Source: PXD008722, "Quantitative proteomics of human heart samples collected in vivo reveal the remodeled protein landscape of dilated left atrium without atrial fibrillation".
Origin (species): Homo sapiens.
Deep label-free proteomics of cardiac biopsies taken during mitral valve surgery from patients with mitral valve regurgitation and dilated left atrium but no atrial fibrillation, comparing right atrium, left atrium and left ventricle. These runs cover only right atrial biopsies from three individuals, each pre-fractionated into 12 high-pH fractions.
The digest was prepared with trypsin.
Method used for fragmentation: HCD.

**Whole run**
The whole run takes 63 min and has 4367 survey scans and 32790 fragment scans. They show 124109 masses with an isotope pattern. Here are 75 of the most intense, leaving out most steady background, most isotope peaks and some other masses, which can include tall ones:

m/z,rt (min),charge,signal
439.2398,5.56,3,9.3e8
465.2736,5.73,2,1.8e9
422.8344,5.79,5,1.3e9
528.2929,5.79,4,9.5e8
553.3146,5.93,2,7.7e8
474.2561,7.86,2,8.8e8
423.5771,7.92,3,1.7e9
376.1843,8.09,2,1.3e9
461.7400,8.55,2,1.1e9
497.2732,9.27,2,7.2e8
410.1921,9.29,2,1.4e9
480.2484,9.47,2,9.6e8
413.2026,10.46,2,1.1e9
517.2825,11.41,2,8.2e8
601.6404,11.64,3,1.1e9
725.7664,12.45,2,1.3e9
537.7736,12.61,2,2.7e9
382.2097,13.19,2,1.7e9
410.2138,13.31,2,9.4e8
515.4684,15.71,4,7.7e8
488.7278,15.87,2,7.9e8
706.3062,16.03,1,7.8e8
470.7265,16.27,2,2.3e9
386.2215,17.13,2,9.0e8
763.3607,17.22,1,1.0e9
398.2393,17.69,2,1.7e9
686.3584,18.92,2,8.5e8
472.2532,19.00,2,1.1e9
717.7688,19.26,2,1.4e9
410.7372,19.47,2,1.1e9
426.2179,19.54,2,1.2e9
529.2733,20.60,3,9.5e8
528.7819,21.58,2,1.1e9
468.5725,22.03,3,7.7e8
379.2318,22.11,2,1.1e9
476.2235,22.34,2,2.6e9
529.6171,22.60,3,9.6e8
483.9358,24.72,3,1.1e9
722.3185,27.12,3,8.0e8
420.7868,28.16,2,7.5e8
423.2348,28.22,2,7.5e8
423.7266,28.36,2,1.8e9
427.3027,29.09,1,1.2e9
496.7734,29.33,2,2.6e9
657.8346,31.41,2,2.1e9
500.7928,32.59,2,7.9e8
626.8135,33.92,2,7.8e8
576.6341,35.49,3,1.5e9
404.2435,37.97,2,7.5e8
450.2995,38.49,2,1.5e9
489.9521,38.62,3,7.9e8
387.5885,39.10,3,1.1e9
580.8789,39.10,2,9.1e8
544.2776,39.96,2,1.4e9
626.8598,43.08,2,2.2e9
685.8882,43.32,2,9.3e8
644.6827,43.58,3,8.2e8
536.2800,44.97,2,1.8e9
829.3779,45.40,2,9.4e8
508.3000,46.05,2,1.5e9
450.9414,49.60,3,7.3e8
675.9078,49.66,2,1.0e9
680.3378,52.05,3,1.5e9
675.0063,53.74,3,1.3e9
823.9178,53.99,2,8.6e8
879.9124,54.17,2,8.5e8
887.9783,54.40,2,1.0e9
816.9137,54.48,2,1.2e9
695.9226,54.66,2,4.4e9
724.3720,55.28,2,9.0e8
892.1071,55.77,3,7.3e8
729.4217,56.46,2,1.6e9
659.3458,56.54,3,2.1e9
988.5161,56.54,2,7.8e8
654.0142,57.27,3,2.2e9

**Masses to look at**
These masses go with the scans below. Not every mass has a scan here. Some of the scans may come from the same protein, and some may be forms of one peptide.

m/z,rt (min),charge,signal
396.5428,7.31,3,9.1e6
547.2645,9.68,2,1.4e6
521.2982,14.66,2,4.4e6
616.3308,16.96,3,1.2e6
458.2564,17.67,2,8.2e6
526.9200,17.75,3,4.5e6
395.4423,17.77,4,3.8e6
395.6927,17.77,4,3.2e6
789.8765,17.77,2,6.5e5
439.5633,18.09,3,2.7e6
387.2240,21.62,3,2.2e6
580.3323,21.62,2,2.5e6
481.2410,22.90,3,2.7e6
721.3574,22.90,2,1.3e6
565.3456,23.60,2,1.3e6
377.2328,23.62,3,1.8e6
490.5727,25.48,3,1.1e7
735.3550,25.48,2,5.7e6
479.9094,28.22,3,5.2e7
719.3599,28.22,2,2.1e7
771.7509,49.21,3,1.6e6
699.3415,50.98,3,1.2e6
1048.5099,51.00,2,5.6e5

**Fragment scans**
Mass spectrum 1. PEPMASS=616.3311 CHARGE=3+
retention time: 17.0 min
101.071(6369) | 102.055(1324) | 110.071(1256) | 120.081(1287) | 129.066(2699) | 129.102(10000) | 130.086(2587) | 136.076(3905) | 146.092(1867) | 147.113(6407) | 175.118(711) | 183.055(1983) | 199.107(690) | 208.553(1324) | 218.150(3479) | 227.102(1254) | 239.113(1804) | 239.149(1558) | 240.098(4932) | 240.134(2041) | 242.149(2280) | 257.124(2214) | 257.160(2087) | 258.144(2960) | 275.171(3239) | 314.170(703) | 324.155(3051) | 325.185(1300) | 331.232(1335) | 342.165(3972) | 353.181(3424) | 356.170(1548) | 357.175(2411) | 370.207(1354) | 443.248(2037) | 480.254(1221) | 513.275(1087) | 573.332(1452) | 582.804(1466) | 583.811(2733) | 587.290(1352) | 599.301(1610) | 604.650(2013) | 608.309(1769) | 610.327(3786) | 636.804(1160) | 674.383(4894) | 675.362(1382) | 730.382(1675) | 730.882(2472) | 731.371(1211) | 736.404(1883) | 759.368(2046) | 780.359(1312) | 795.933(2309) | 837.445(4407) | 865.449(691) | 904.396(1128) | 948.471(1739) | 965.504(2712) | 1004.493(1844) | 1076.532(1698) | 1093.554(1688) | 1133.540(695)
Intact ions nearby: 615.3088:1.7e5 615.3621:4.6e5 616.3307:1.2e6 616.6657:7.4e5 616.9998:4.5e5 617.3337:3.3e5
Hits:
  QQLQQKQQYTNQLAK | secure, 99%
From: Syntaxin-7 (STX7, O15400)
Fragment assignments:
129.102	y1-H2O
147.113	y1
101.071	a1
240.098	b2-NH3
674.383	y6
837.445	y7
136.076	Imm-Y
610.327	precursor-H2O³⁺
218.150	y2
353.181	b3-NH3
965.504	y8
130.086	y1-NH3
730.882	y12-NH3²⁺
795.933	y13²⁺
242.149	internal QL
257.124	b2
257.160	internal QK
736.404	b6-H2O
239.113	b2-H2O
608.309	b5-H2O
948.471	y8-NH3
1076.532	y9-NH3
1093.554	y9
730.382	y12-H2O²⁺
573.332	y5
675.362	y11²⁺
370.207	b3
331.232	y3
480.254	b4-H2O
513.275	internal QQKQ
865.449	b7-NH3

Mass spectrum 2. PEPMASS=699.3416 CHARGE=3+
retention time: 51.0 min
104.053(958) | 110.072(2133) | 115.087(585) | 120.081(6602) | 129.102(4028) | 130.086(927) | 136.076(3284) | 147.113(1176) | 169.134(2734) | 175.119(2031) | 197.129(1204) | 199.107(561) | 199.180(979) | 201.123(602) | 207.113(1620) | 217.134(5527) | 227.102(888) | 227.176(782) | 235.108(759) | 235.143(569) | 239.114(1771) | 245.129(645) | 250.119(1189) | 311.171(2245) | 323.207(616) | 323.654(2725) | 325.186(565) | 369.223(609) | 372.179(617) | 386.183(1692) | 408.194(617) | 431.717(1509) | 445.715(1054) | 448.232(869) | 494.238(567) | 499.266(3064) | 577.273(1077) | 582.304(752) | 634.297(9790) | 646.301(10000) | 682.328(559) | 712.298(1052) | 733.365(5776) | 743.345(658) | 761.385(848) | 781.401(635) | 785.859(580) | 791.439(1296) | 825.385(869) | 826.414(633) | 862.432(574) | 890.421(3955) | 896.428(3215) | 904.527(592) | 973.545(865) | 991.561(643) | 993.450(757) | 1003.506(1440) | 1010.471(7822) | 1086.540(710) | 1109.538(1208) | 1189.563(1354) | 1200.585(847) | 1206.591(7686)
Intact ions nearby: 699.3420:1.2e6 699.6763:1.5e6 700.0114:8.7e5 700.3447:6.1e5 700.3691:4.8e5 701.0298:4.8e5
Hits:
  THFLM(+15.99)PFPVNYVGEC(+57.02)IR | secure, 99%
From: Presequence protease, mitochondrial (PITRM1, Q5JRX3)
Fragment assignments:
646.301	b5
634.297	y5
1010.471	y8
1206.591	y10
120.081	Imm-F
733.365	y6
217.134	internal PF-CO
890.421	b7
136.076	Imm-Y
896.428	y7
499.266	b4
169.134	internal PV-CO
323.654	b5²⁺
311.171	internal PVN
110.072	Imm-H
175.119	y1
239.114	b2
386.183	b3
1189.563	y10-NH3
1109.538	y9
197.129	internal PV
577.273	y4
445.715	b7²⁺
104.053	Imm-M
448.232	y3
1200.585	b10
993.450	y8-NH3
582.304	b5-CH4SO
1086.540	b9
245.129	internal PF
372.179	b6²⁺
408.194	internal FLM(+15.99)
862.432	a7
494.238	b8²⁺
682.328	b11²⁺
Another precursor seems to contribute: LLVEHQAISFMLAEM(+15.99)AM(+15.99)K (3+), giving y1 147.113, b2 227.176, y6 712.298, b7 791.439, y7 825.385, b8 904.527, b9 991.561

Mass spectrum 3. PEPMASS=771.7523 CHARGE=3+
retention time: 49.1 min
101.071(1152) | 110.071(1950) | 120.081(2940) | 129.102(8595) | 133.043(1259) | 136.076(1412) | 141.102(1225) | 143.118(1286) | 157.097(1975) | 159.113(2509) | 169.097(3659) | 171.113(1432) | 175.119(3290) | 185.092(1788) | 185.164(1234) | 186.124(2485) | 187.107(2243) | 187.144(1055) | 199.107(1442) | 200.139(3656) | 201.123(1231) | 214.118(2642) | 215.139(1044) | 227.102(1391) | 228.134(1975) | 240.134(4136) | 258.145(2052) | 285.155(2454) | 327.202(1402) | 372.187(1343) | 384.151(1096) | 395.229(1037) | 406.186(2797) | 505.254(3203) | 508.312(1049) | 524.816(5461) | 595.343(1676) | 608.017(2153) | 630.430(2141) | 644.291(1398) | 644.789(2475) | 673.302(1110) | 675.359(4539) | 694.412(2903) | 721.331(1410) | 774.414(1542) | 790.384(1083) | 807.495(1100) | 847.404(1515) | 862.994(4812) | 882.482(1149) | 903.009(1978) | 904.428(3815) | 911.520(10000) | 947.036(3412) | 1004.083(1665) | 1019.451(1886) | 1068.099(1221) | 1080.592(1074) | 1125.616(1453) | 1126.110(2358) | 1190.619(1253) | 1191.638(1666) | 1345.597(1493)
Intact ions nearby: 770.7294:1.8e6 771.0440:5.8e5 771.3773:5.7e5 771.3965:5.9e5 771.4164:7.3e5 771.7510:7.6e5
Hits: no reliable match

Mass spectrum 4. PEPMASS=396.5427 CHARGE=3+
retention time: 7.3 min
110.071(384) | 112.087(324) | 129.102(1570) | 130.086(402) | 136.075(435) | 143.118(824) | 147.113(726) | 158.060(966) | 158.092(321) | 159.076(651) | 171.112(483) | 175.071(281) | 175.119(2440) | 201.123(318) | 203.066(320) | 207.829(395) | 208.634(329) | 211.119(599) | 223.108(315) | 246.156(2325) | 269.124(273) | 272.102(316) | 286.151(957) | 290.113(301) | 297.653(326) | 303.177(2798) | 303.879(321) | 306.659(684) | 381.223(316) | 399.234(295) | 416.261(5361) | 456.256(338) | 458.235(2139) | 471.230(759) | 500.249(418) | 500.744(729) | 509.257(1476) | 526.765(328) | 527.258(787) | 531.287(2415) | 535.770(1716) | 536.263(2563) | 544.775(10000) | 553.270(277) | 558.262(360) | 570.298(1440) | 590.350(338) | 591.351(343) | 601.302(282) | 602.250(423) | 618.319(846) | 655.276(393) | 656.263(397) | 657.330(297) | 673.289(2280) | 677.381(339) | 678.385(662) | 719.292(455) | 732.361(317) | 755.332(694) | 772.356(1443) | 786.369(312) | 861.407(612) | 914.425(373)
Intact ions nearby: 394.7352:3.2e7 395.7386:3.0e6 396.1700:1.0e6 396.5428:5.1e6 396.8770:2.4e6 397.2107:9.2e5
Hits:
  VARENSDLQR | secure, 99%
From: Plasmalemma vesicle-associated protein (PLVAP, Q9BX97)
Fragment assignments:
544.775	y9²⁺
416.261	y3
303.177	y2
536.263	y9-NH3²⁺
175.119	y1
531.287	y4
535.770	y9-H2O²⁺
509.257	y8²⁺
772.356	b7
570.298	b5
286.151	y2-NH3
618.319	y5
143.118	a2
471.230	internal AREN
500.744	y8-NH3²⁺
755.332	b7-NH3
861.407	y7
171.112	b2
500.249	y8-H2O²⁺
456.256	b4
208.634	y3²⁺
112.087	Imm-R-NH3
158.092	y1-NH3
203.066	internal SD
732.361	y6
657.330	b6
399.234	y3-NH3
175.071	internal SD-CO
553.270	b5-NH3

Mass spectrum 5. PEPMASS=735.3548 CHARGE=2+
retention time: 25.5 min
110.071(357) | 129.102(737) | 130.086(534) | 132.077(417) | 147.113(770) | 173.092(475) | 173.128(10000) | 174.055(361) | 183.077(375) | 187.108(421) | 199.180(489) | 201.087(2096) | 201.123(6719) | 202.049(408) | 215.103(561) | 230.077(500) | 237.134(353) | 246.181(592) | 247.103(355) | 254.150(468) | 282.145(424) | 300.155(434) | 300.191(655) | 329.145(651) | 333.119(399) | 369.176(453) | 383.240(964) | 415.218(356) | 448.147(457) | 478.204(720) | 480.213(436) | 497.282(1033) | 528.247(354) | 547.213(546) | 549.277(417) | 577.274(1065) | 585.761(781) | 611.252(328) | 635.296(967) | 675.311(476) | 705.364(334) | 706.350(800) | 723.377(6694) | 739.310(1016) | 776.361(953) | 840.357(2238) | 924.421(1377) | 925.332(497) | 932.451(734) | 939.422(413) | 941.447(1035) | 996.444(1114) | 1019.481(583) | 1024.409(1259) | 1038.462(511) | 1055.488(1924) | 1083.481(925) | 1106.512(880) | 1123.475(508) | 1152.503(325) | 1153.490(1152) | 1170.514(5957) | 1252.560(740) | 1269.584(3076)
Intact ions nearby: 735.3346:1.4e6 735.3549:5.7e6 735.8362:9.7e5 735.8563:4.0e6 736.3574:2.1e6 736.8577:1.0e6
Hits:
  SIVDNW(+31.99)PENHVK | probable, 90%
From: NAD-dependent malic enzyme, mitochondrial (ME2, P23368)
Fragment assignments:
173.128	a2
201.123	b2
723.377	y6
1170.514	y9
1269.584	y10
1055.488	y8
924.421	y7-NH3
1153.490	y9-NH3
577.274	internal PENHV
941.447	y7
497.282	y4
635.296	y10²⁺
383.240	y3
706.350	y6-NH3
585.761	y9²⁺
147.113	y1
1252.560	y10-NH3
129.102	y1-H2O
478.204	internal PENH
300.191	b3
329.145	internal VDN
246.181	y2
215.103	internal VD
547.213	internal VDNW(+31.99)
130.086	y1-NH3
1038.462	y8-NH3
230.077	internal DN
448.147	internal DNW(+31.99)
187.108	internal VD-CO
333.119	internal NW(+31.99)
110.071	Imm-H
415.218	b4
528.247	y8²⁺
237.134	internal HV
705.364	y6-H2O
1152.503	y9-H2O

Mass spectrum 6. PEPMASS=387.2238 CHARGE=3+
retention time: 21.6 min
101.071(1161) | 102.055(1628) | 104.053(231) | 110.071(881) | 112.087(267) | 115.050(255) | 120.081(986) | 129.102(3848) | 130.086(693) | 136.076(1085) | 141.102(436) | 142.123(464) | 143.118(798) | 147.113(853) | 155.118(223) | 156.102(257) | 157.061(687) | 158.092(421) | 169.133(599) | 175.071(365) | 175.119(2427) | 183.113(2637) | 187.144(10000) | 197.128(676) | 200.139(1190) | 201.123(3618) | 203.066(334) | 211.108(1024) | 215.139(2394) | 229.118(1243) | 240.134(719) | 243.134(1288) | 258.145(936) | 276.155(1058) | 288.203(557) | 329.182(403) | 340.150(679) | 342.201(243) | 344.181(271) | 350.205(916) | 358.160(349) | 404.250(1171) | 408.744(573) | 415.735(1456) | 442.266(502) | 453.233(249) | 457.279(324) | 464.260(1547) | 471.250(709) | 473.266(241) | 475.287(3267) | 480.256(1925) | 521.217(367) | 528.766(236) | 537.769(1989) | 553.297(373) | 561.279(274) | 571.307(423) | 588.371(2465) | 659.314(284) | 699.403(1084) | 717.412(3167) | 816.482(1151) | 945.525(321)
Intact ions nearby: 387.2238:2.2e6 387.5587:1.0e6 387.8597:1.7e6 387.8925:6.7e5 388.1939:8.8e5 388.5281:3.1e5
Hits:
  TLEVEIAKEK | secure, 99%
From: Plasmalemma vesicle-associated protein (PLVAP, Q9BX97)
Fragment assignments:
187.144	a2
129.102	y1-H2O
201.123	internal EV-CO
475.287	y4
717.412	y6
588.371	y5
215.139	b2
102.055	Imm-E
464.260	y8-H2O²⁺
243.134	internal LE
229.118	internal EV
200.139	internal AK
404.250	y3
816.482	y7
699.403	y6-H2O
276.155	y2
211.108	internal EV-H2O
258.145	y2-H2O
350.205	y6-H2O²⁺
147.113	y1
130.086	y1-NH3
340.150	internal EVE-H2O
197.128	b2-H2O
408.744	y7²⁺
442.266	internal EIAK
329.182	internal AKE
358.160	internal EVE
457.279	y4-H2O
945.525	y8
344.181	b3
342.201	internal LEV
473.266	y8²⁺

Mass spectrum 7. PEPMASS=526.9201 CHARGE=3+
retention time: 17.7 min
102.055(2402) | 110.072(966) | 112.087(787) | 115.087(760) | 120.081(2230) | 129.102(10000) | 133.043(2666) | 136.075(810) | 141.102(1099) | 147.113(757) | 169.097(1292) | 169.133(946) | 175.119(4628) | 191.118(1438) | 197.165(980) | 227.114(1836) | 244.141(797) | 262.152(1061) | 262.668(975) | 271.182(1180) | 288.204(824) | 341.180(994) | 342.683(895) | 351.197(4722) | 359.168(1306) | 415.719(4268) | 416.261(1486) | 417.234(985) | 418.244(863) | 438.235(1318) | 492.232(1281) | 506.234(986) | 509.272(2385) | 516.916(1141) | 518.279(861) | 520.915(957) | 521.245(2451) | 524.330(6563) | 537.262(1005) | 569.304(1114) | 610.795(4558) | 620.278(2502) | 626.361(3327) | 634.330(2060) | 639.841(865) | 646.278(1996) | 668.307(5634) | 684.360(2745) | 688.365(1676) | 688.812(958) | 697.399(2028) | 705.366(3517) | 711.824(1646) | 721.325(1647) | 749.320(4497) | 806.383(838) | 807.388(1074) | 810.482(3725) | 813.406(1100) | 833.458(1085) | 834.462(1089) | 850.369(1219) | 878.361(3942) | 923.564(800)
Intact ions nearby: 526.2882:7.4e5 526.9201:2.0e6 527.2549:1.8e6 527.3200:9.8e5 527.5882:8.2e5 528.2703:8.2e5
Hits:
  SRDFNEEC(+57.02)PRLR | secure, 99%
From: Scaffold protein ILK (ILK, Q13418)
Fragment assignments:
524.330	y4-NH3
668.307	y10²⁺
351.197	y5²⁺
175.119	y1
610.795	y9²⁺
749.320	b6
415.719	y6²⁺
878.361	b7
684.360	y5-NH3
133.043	Imm-C(cam)
620.278	b5
521.245	precursor-NH3³⁺
102.055	Imm-E
120.081	Imm-F
646.278	b10²⁺
227.114	b2-NH3
721.325	a6
359.168	b3
850.369	a7
271.182	y4²⁺
813.406	y6-NH3
537.262	y8²⁺
506.234	b4
262.668	y4-NH3²⁺
520.915	precursor-H2O³⁺
342.683	y5-NH3²⁺
288.204	y2
244.141	b2
112.087	Imm-R-NH3

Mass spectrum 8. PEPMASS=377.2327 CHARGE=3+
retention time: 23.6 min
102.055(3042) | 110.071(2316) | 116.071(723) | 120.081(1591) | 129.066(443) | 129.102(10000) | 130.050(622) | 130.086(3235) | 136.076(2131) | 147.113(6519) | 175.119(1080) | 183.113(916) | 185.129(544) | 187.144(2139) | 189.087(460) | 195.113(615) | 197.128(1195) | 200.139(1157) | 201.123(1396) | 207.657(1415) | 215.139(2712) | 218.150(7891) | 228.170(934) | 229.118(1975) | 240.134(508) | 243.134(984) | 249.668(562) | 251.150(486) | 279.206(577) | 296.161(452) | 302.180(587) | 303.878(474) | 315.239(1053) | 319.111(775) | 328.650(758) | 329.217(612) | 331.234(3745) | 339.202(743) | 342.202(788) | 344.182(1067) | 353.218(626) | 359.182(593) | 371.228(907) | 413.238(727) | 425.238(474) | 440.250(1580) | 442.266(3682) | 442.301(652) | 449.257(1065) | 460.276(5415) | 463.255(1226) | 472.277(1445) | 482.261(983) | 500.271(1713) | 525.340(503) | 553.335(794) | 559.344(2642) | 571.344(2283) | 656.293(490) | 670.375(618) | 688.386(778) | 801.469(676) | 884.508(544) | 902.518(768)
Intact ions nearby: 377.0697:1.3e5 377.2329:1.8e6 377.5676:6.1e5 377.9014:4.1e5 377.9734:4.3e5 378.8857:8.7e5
Hits:
  VKTLEVEIAK | secure, 99%
From: Plasmalemma vesicle-associated protein (PLVAP, Q9BX97)
Fragment assignments:
129.102	y1-H2O
218.150	y2
147.113	y1
460.276	y4
331.234	y3
442.266	y4-H2O
130.086	y1-NH3
102.055	Imm-E
215.139	internal TL
559.344	y5
571.344	b5
187.144	internal TL-CO
229.118	internal EV
472.277	internal KTLE
201.123	y2-NH3
197.128	internal TL-H2O
200.139	y2-H2O
344.182	internal TLE
243.134	internal LE
228.170	b2
371.228	precursor-H2O³⁺
553.335	b5-H2O
342.202	internal LEV
688.386	y6
902.518	y8
413.238	internal VEIA
801.469	y7
442.301	b4
670.375	y6-H2O
329.217	b3
884.508	y8-H2O
185.129	internal IA

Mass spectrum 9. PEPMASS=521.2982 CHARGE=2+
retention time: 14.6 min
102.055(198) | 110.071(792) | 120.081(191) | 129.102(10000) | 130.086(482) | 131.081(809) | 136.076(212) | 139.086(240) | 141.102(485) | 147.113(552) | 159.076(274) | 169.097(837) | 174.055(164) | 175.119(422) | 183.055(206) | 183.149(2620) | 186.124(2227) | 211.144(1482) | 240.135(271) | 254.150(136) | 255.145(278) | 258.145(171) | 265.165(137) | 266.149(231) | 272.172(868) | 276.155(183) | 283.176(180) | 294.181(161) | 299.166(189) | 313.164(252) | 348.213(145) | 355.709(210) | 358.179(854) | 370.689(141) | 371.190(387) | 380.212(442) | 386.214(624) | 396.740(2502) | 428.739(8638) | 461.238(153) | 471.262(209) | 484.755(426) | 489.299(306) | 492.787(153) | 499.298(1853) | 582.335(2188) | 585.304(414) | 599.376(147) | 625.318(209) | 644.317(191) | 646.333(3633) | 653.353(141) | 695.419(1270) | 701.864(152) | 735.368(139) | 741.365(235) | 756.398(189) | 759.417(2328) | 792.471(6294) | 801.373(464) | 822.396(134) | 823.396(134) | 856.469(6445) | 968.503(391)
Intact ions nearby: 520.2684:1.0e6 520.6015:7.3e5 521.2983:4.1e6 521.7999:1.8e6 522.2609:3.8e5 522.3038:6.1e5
Hits:
  GKPLM(+15.99)LNPR | secure, 99%
From: NAD-dependent malic enzyme, mitochondrial (ME2, P23368)
Fragment assignments:
428.739	y7²⁺
856.469	y7
792.471	y7-CH4SO
646.333	y5
183.149	internal PL-CO
396.740	y7-CH4SO²⁺
759.417	y6
186.124	b2
582.335	y5-CH4SO
499.298	y4
211.144	internal PL
695.419	y6-CH4SO
272.172	y2
358.179	internal PLM(+15.99)
169.097	b2-NH3
386.214	y3
380.212	y6²⁺
175.119	y1
585.304	internal PLM(+15.99)LN
489.299	precursor-CH4SO²⁺
255.145	y2-NH3
266.149	b3-NH3
471.262	internal PLM(+15.99)L
283.176	b3
492.787	y8²⁺
348.213	y6-CH4SO²⁺
265.165	b3-H2O

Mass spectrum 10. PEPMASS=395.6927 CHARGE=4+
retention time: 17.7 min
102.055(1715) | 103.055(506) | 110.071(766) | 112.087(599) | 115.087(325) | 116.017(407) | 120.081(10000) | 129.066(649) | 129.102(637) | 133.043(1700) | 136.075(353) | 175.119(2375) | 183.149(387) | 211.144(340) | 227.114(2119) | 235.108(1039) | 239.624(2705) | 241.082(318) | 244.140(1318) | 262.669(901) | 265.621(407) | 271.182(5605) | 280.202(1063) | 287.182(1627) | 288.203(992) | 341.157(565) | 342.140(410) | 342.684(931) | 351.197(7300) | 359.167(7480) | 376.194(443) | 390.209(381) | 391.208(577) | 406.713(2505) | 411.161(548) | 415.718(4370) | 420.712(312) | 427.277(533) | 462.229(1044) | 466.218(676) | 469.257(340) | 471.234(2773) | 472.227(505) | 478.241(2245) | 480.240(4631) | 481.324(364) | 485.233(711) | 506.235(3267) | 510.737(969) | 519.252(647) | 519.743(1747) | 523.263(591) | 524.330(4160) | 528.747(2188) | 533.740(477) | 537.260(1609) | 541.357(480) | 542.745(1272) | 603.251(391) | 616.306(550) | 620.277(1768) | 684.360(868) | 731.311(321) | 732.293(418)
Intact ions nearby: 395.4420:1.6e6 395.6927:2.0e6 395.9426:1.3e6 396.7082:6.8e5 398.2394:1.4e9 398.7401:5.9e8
Hits:
  SRDFNEEC(+57.02)PRLR picked at isotope +1 | secure, 99%
From: Scaffold protein ILK (ILK, Q13418)
Fragment assignments:
120.081	Imm-F
359.167	b3
351.197	y5²⁺
271.182	y4²⁺
480.240	y7²⁺
415.718	y6²⁺
524.330	y4-NH3
506.235	b4
471.234	y7-H2O²⁺
406.713	y6-H2O²⁺
175.119	y1
478.241	a4
528.747	y8-NH3²⁺
227.114	b2-NH3
620.277	b5
102.055	Imm-E
133.043	Imm-C(cam)
537.260	y8²⁺
244.140	b2
288.203	y2
342.684	y5-NH3²⁺
262.669	y4-NH3²⁺
684.360	y5-NH3
112.087	Imm-R-NH3
341.157	b3-H2O
427.277	y3-NH3
541.357	y4
732.293	b6-NH3
342.140	b3-NH3
603.251	b5-NH3
731.311	b6-H2O

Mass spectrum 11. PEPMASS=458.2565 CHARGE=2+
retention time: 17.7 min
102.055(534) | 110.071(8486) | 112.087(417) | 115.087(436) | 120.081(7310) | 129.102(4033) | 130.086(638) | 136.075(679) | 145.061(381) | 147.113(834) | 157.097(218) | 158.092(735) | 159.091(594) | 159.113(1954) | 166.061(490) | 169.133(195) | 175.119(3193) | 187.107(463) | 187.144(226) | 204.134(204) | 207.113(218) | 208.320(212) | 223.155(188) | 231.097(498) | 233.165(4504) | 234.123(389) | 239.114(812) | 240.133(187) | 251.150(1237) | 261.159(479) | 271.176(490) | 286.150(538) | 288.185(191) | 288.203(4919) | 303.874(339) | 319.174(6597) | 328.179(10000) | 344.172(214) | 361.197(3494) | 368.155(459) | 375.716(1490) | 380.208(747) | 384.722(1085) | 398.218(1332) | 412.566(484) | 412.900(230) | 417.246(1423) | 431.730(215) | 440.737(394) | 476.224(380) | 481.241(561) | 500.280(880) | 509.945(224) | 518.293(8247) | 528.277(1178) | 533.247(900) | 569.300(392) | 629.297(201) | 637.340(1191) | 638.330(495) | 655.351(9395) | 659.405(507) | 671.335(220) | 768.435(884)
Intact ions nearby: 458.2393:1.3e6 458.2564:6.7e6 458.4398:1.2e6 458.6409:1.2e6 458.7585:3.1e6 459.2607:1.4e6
Hits:
  FLHTEIR | secure, 99%
From: Presequence protease, mitochondrial (PITRM1, Q5JRX3)
Fragment assignments:
328.179	y5²⁺
655.351	y5
110.071	Imm-H
518.293	y4
120.081	Imm-F
319.174	y5-H2O²⁺
288.203	y2
233.165	a2
175.119	y1
375.716	y6-H2O²⁺
417.246	y3
398.218	b3
251.150	internal LH
637.340	y5-H2O
384.722	y6²⁺
768.435	y6
500.280	y4-H2O
239.114	internal HT
380.208	b3-H2O
158.092	y1-NH3
481.241	internal LHTE
102.055	Imm-E
231.097	internal TE
638.330	y5-NH3
271.176	y2-NH3
261.159	b2
368.155	internal HTE
112.087	Imm-R-NH3
223.155	internal LH-CO

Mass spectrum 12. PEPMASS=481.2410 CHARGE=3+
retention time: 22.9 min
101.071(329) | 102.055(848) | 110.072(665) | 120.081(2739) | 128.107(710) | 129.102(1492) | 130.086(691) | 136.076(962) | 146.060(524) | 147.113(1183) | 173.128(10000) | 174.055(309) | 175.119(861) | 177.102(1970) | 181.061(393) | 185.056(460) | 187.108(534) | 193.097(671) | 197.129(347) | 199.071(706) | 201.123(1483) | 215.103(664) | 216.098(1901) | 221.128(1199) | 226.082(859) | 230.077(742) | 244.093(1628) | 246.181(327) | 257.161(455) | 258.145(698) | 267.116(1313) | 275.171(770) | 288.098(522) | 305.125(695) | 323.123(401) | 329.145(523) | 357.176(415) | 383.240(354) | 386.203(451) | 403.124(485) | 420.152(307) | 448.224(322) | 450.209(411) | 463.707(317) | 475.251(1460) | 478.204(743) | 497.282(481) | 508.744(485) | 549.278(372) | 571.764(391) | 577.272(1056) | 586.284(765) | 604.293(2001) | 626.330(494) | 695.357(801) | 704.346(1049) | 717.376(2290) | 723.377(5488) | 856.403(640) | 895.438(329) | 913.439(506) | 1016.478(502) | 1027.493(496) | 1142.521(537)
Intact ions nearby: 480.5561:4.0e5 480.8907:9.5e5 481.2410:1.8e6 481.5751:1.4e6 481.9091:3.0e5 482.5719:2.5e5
Relative to scan 5, the neutral mass is about 27.99 Da lighter. Recurring here: scan 5's b2, y1, y2, y3, y4 and y6. Shifted by that mass, divided by the ion's charge: scan 5's y8 to 1027.493, y9 to 1142.521, y9²⁺ to 571.764.
Hits:
  SIVDNW(+3.99)PENHVK | probable, 90%
From: NAD-dependent malic enzyme, mitochondrial (ME2, P23368)
Fragment assignments:
173.128	a2
723.377	y6
129.102	y1-H2O
201.123	b2
147.113	y1
577.272	internal PENHV
102.055	Imm-E
478.204	internal PENH
130.086	y1-NH3
110.072	Imm-H
1142.521	y9
329.145	internal VDN
1027.493	y8
626.330	y5
497.282	y4
571.764	y9²⁺
383.240	y3
895.438	y7-H2O
246.181	y2
448.224	y7-H2O²⁺
420.152	internal DNW(+3.99)

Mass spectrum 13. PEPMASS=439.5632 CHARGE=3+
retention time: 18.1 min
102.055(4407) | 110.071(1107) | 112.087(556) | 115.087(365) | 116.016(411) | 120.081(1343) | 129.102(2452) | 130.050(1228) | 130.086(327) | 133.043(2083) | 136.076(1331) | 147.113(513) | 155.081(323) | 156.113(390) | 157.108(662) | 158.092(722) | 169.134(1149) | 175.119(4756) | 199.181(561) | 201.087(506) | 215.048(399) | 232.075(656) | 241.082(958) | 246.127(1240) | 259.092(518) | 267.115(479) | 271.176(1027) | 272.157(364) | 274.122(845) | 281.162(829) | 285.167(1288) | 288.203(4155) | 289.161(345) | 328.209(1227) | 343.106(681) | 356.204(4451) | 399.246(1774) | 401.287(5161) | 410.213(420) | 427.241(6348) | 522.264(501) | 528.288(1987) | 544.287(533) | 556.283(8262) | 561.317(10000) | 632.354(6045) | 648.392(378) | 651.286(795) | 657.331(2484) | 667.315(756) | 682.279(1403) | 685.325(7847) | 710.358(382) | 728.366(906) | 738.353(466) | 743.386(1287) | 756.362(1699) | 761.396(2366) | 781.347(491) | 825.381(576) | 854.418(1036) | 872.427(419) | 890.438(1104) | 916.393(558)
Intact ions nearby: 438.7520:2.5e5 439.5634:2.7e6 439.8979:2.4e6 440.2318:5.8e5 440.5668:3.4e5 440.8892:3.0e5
Hits:
  RQAAEEAC(+57.02)ILR | secure, 99%
From: C-type lectin domain family 14 member A (CLEC14A, Q86T13)
Fragment assignments:
561.317	y4
556.283	b5
685.325	b6
427.241	b4
632.354	y5
401.287	y3
175.119	y1
356.204	b3
102.055	Imm-E
288.203	y2
657.331	a6
761.396	y6
133.043	Imm-C(cam)
528.288	a5
399.246	a4
756.362	b7
285.167	b2
743.386	y6-H2O
246.127	internal C(+57.02)I-CO
328.209	a3
890.438	y7
271.176	y2-NH3
241.082	internal EE-H2O
728.366	a7
274.122	internal C(+57.02)I
281.162	y4²⁺
667.315	b6-H2O
158.092	y1-NH3
157.108	y1-H2O
232.075	internal AC(+57.02)
916.393	b8
112.087	Imm-R-NH3
544.287	y4-NH3
259.092	internal EE
201.087	internal AE
738.353	b7-H2O
410.213	b4-NH3
872.427	y7-H2O

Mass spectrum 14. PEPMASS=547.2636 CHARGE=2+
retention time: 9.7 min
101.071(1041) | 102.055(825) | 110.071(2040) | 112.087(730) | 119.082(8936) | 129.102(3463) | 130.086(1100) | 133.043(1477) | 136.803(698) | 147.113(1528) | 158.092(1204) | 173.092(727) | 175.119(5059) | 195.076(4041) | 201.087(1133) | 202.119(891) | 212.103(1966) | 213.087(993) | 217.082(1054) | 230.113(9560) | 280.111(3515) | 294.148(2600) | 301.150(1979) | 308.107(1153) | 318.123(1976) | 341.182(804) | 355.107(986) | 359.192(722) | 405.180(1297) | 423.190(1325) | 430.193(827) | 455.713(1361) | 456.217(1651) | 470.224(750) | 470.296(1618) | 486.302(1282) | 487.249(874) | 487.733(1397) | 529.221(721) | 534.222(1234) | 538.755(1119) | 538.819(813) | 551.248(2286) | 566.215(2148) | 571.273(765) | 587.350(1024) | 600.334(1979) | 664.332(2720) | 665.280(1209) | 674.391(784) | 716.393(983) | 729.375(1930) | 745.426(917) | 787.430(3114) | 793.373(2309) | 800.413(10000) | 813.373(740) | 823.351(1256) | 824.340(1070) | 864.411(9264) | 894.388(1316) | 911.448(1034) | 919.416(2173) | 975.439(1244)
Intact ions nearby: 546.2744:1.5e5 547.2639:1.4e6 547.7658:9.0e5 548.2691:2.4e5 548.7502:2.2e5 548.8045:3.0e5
Hits:
  TQAEIQEM(+15.99)K | secure, 99%
From: Syncoilin (SYNC, Q9H7C4)
Fragment assignments:
800.413	y7-CH4SO
230.113	b2
864.411	y7
129.102	y1-H2O
664.332	y5
294.148	y2
793.373	y6
551.248	y4
301.150	b3
600.334	y5-CH4SO
212.103	b2-H2O
729.375	y6-CH4SO
147.113	y1
487.733	y8-H2O²⁺
423.190	y3
405.180	y3-H2O
975.439	y8-NH3
534.222	y4-NH3
130.086	y1-NH3
101.071	Imm-Q
213.087	b2-NH3
202.119	a2
487.249	y4-CH4SO
430.193	b4
102.055	Imm-E
359.192	y3-CH4SO

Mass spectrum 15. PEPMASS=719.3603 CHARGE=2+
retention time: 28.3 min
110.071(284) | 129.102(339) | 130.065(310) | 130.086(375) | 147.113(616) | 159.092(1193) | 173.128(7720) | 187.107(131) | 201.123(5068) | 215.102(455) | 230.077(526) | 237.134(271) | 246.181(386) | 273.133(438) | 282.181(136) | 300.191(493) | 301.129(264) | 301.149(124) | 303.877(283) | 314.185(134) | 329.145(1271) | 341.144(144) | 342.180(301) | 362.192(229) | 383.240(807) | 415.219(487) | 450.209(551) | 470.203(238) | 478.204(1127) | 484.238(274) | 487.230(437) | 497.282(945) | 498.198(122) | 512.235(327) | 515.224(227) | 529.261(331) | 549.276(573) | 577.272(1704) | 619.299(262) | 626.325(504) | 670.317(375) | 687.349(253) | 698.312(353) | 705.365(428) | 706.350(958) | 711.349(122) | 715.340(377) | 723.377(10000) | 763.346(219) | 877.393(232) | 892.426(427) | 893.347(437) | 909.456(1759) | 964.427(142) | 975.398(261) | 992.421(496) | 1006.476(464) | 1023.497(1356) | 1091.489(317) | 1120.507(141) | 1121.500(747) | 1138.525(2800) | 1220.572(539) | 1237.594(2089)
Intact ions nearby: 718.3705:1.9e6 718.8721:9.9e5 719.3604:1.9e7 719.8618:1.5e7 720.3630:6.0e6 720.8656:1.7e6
Compared with scan 12, the neutral mass is about 4.00 Da lighter. Shared peaks include scan 12's b2, y1, y2, y3, y4, y5 and y6. Shifted by that mass: scan 12's y8 to 1023.497, y9 to 1138.525.
Hits:
  SIVDNWPENHVK | secure, 99%
From: NAD-dependent malic enzyme, mitochondrial (ME2, P23368)
Fragment assignments:
723.377	y6
173.128	a2
201.123	b2
1138.525	y9
1237.594	y10
909.456	y7
577.272	internal PENHV
1023.497	y8
329.145	internal VDN
159.092	Imm-W
478.204	internal PENH
706.350	y6-NH3
497.282	y4
383.240	y3
1121.500	y9-NH3
147.113	y1
1220.572	y10-NH3
230.077	internal DN
626.325	y5
300.191	b3
415.219	b4
1006.476	y8-NH3
215.102	internal VD
273.133	internal NW-CO
705.365	y6-H2O
892.426	y7-NH3
246.181	y2
715.340	b6
130.086	y1-NH3
698.312	b6-NH3
129.102	y1-H2O
529.261	b5
512.235	b5-NH3
110.071	Imm-H
237.134	internal HV
301.129	internal NW
619.299	y10²⁺
687.349	a6
362.192	y6²⁺
515.224	internal VDNW
341.144	internal PEN
1120.507	y9-H2O
282.181	b3-H2O
187.107	internal VD-CO

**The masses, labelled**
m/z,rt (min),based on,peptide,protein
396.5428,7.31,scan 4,VARENSDLQR,PLVAP
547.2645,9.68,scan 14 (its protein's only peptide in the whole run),TQAEIQEM(+15.99)K,SYNC (rests on one peptide)
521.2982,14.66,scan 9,GKPLM(+15.99)LNPR,ME2
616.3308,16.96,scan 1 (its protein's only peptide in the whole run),QQLQQKQQYTNQLAK,STX7 (rests on one peptide)
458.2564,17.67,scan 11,FLHTEIR,PITRM1
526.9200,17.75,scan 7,SRDFNEEC(+57.02)PRLR,ILK
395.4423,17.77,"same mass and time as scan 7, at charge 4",SRDFNEEC(+57.02)PRLR,ILK
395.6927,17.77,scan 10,SRDFNEEC(+57.02)PRLR picked at isotope +1,ILK
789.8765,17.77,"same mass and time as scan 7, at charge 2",SRDFNEEC(+57.02)PRLR,ILK
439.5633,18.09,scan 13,RQAAEEAC(+57.02)ILR,CLEC14A
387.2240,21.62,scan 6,TLEVEIAKEK,PLVAP
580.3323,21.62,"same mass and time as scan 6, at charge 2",TLEVEIAKEK,PLVAP
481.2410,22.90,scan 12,SIVDNW(+3.99)PENHVK,ME2
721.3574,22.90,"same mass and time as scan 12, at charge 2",SIVDNW(+3.99)PENHVK,ME2
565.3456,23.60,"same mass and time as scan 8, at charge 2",VKTLEVEIAK,PLVAP
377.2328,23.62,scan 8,VKTLEVEIAK,PLVAP
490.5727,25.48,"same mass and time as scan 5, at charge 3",SIVDNW(+31.99)PENHVK,ME2
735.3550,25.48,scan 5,SIVDNW(+31.99)PENHVK,ME2
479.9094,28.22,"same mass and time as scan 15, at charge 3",SIVDNWPENHVK,ME2
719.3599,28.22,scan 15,SIVDNWPENHVK,ME2
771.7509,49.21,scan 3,no label,-
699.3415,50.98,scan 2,THFLM(+15.99)PFPVNYVGEC(+57.02)IR,PITRM1
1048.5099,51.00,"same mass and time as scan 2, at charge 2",THFLM(+15.99)PFPVNYVGEC(+57.02)IR,PITRM1

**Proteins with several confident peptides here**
- Scans 2 and 11: 2 peptides of Presequence protease, mitochondrial (PITRM1, Q5JRX3). These scans cover residues 855-871 and 894-900 of its 1037 residues.
- Scans 4, 6 and 8: 3 peptides of Plasmalemma vesicle-associated protein (PLVAP, Q9BX97). These scans cover residues 165-176 and 297-306 of its 442 residues.
- Scans 5, 9, 12 and 15: 2 peptides of NAD-dependent malic enzyme, mitochondrial (ME2, P23368). These scans cover residues 25-33 and 145-156 of its 584 residues.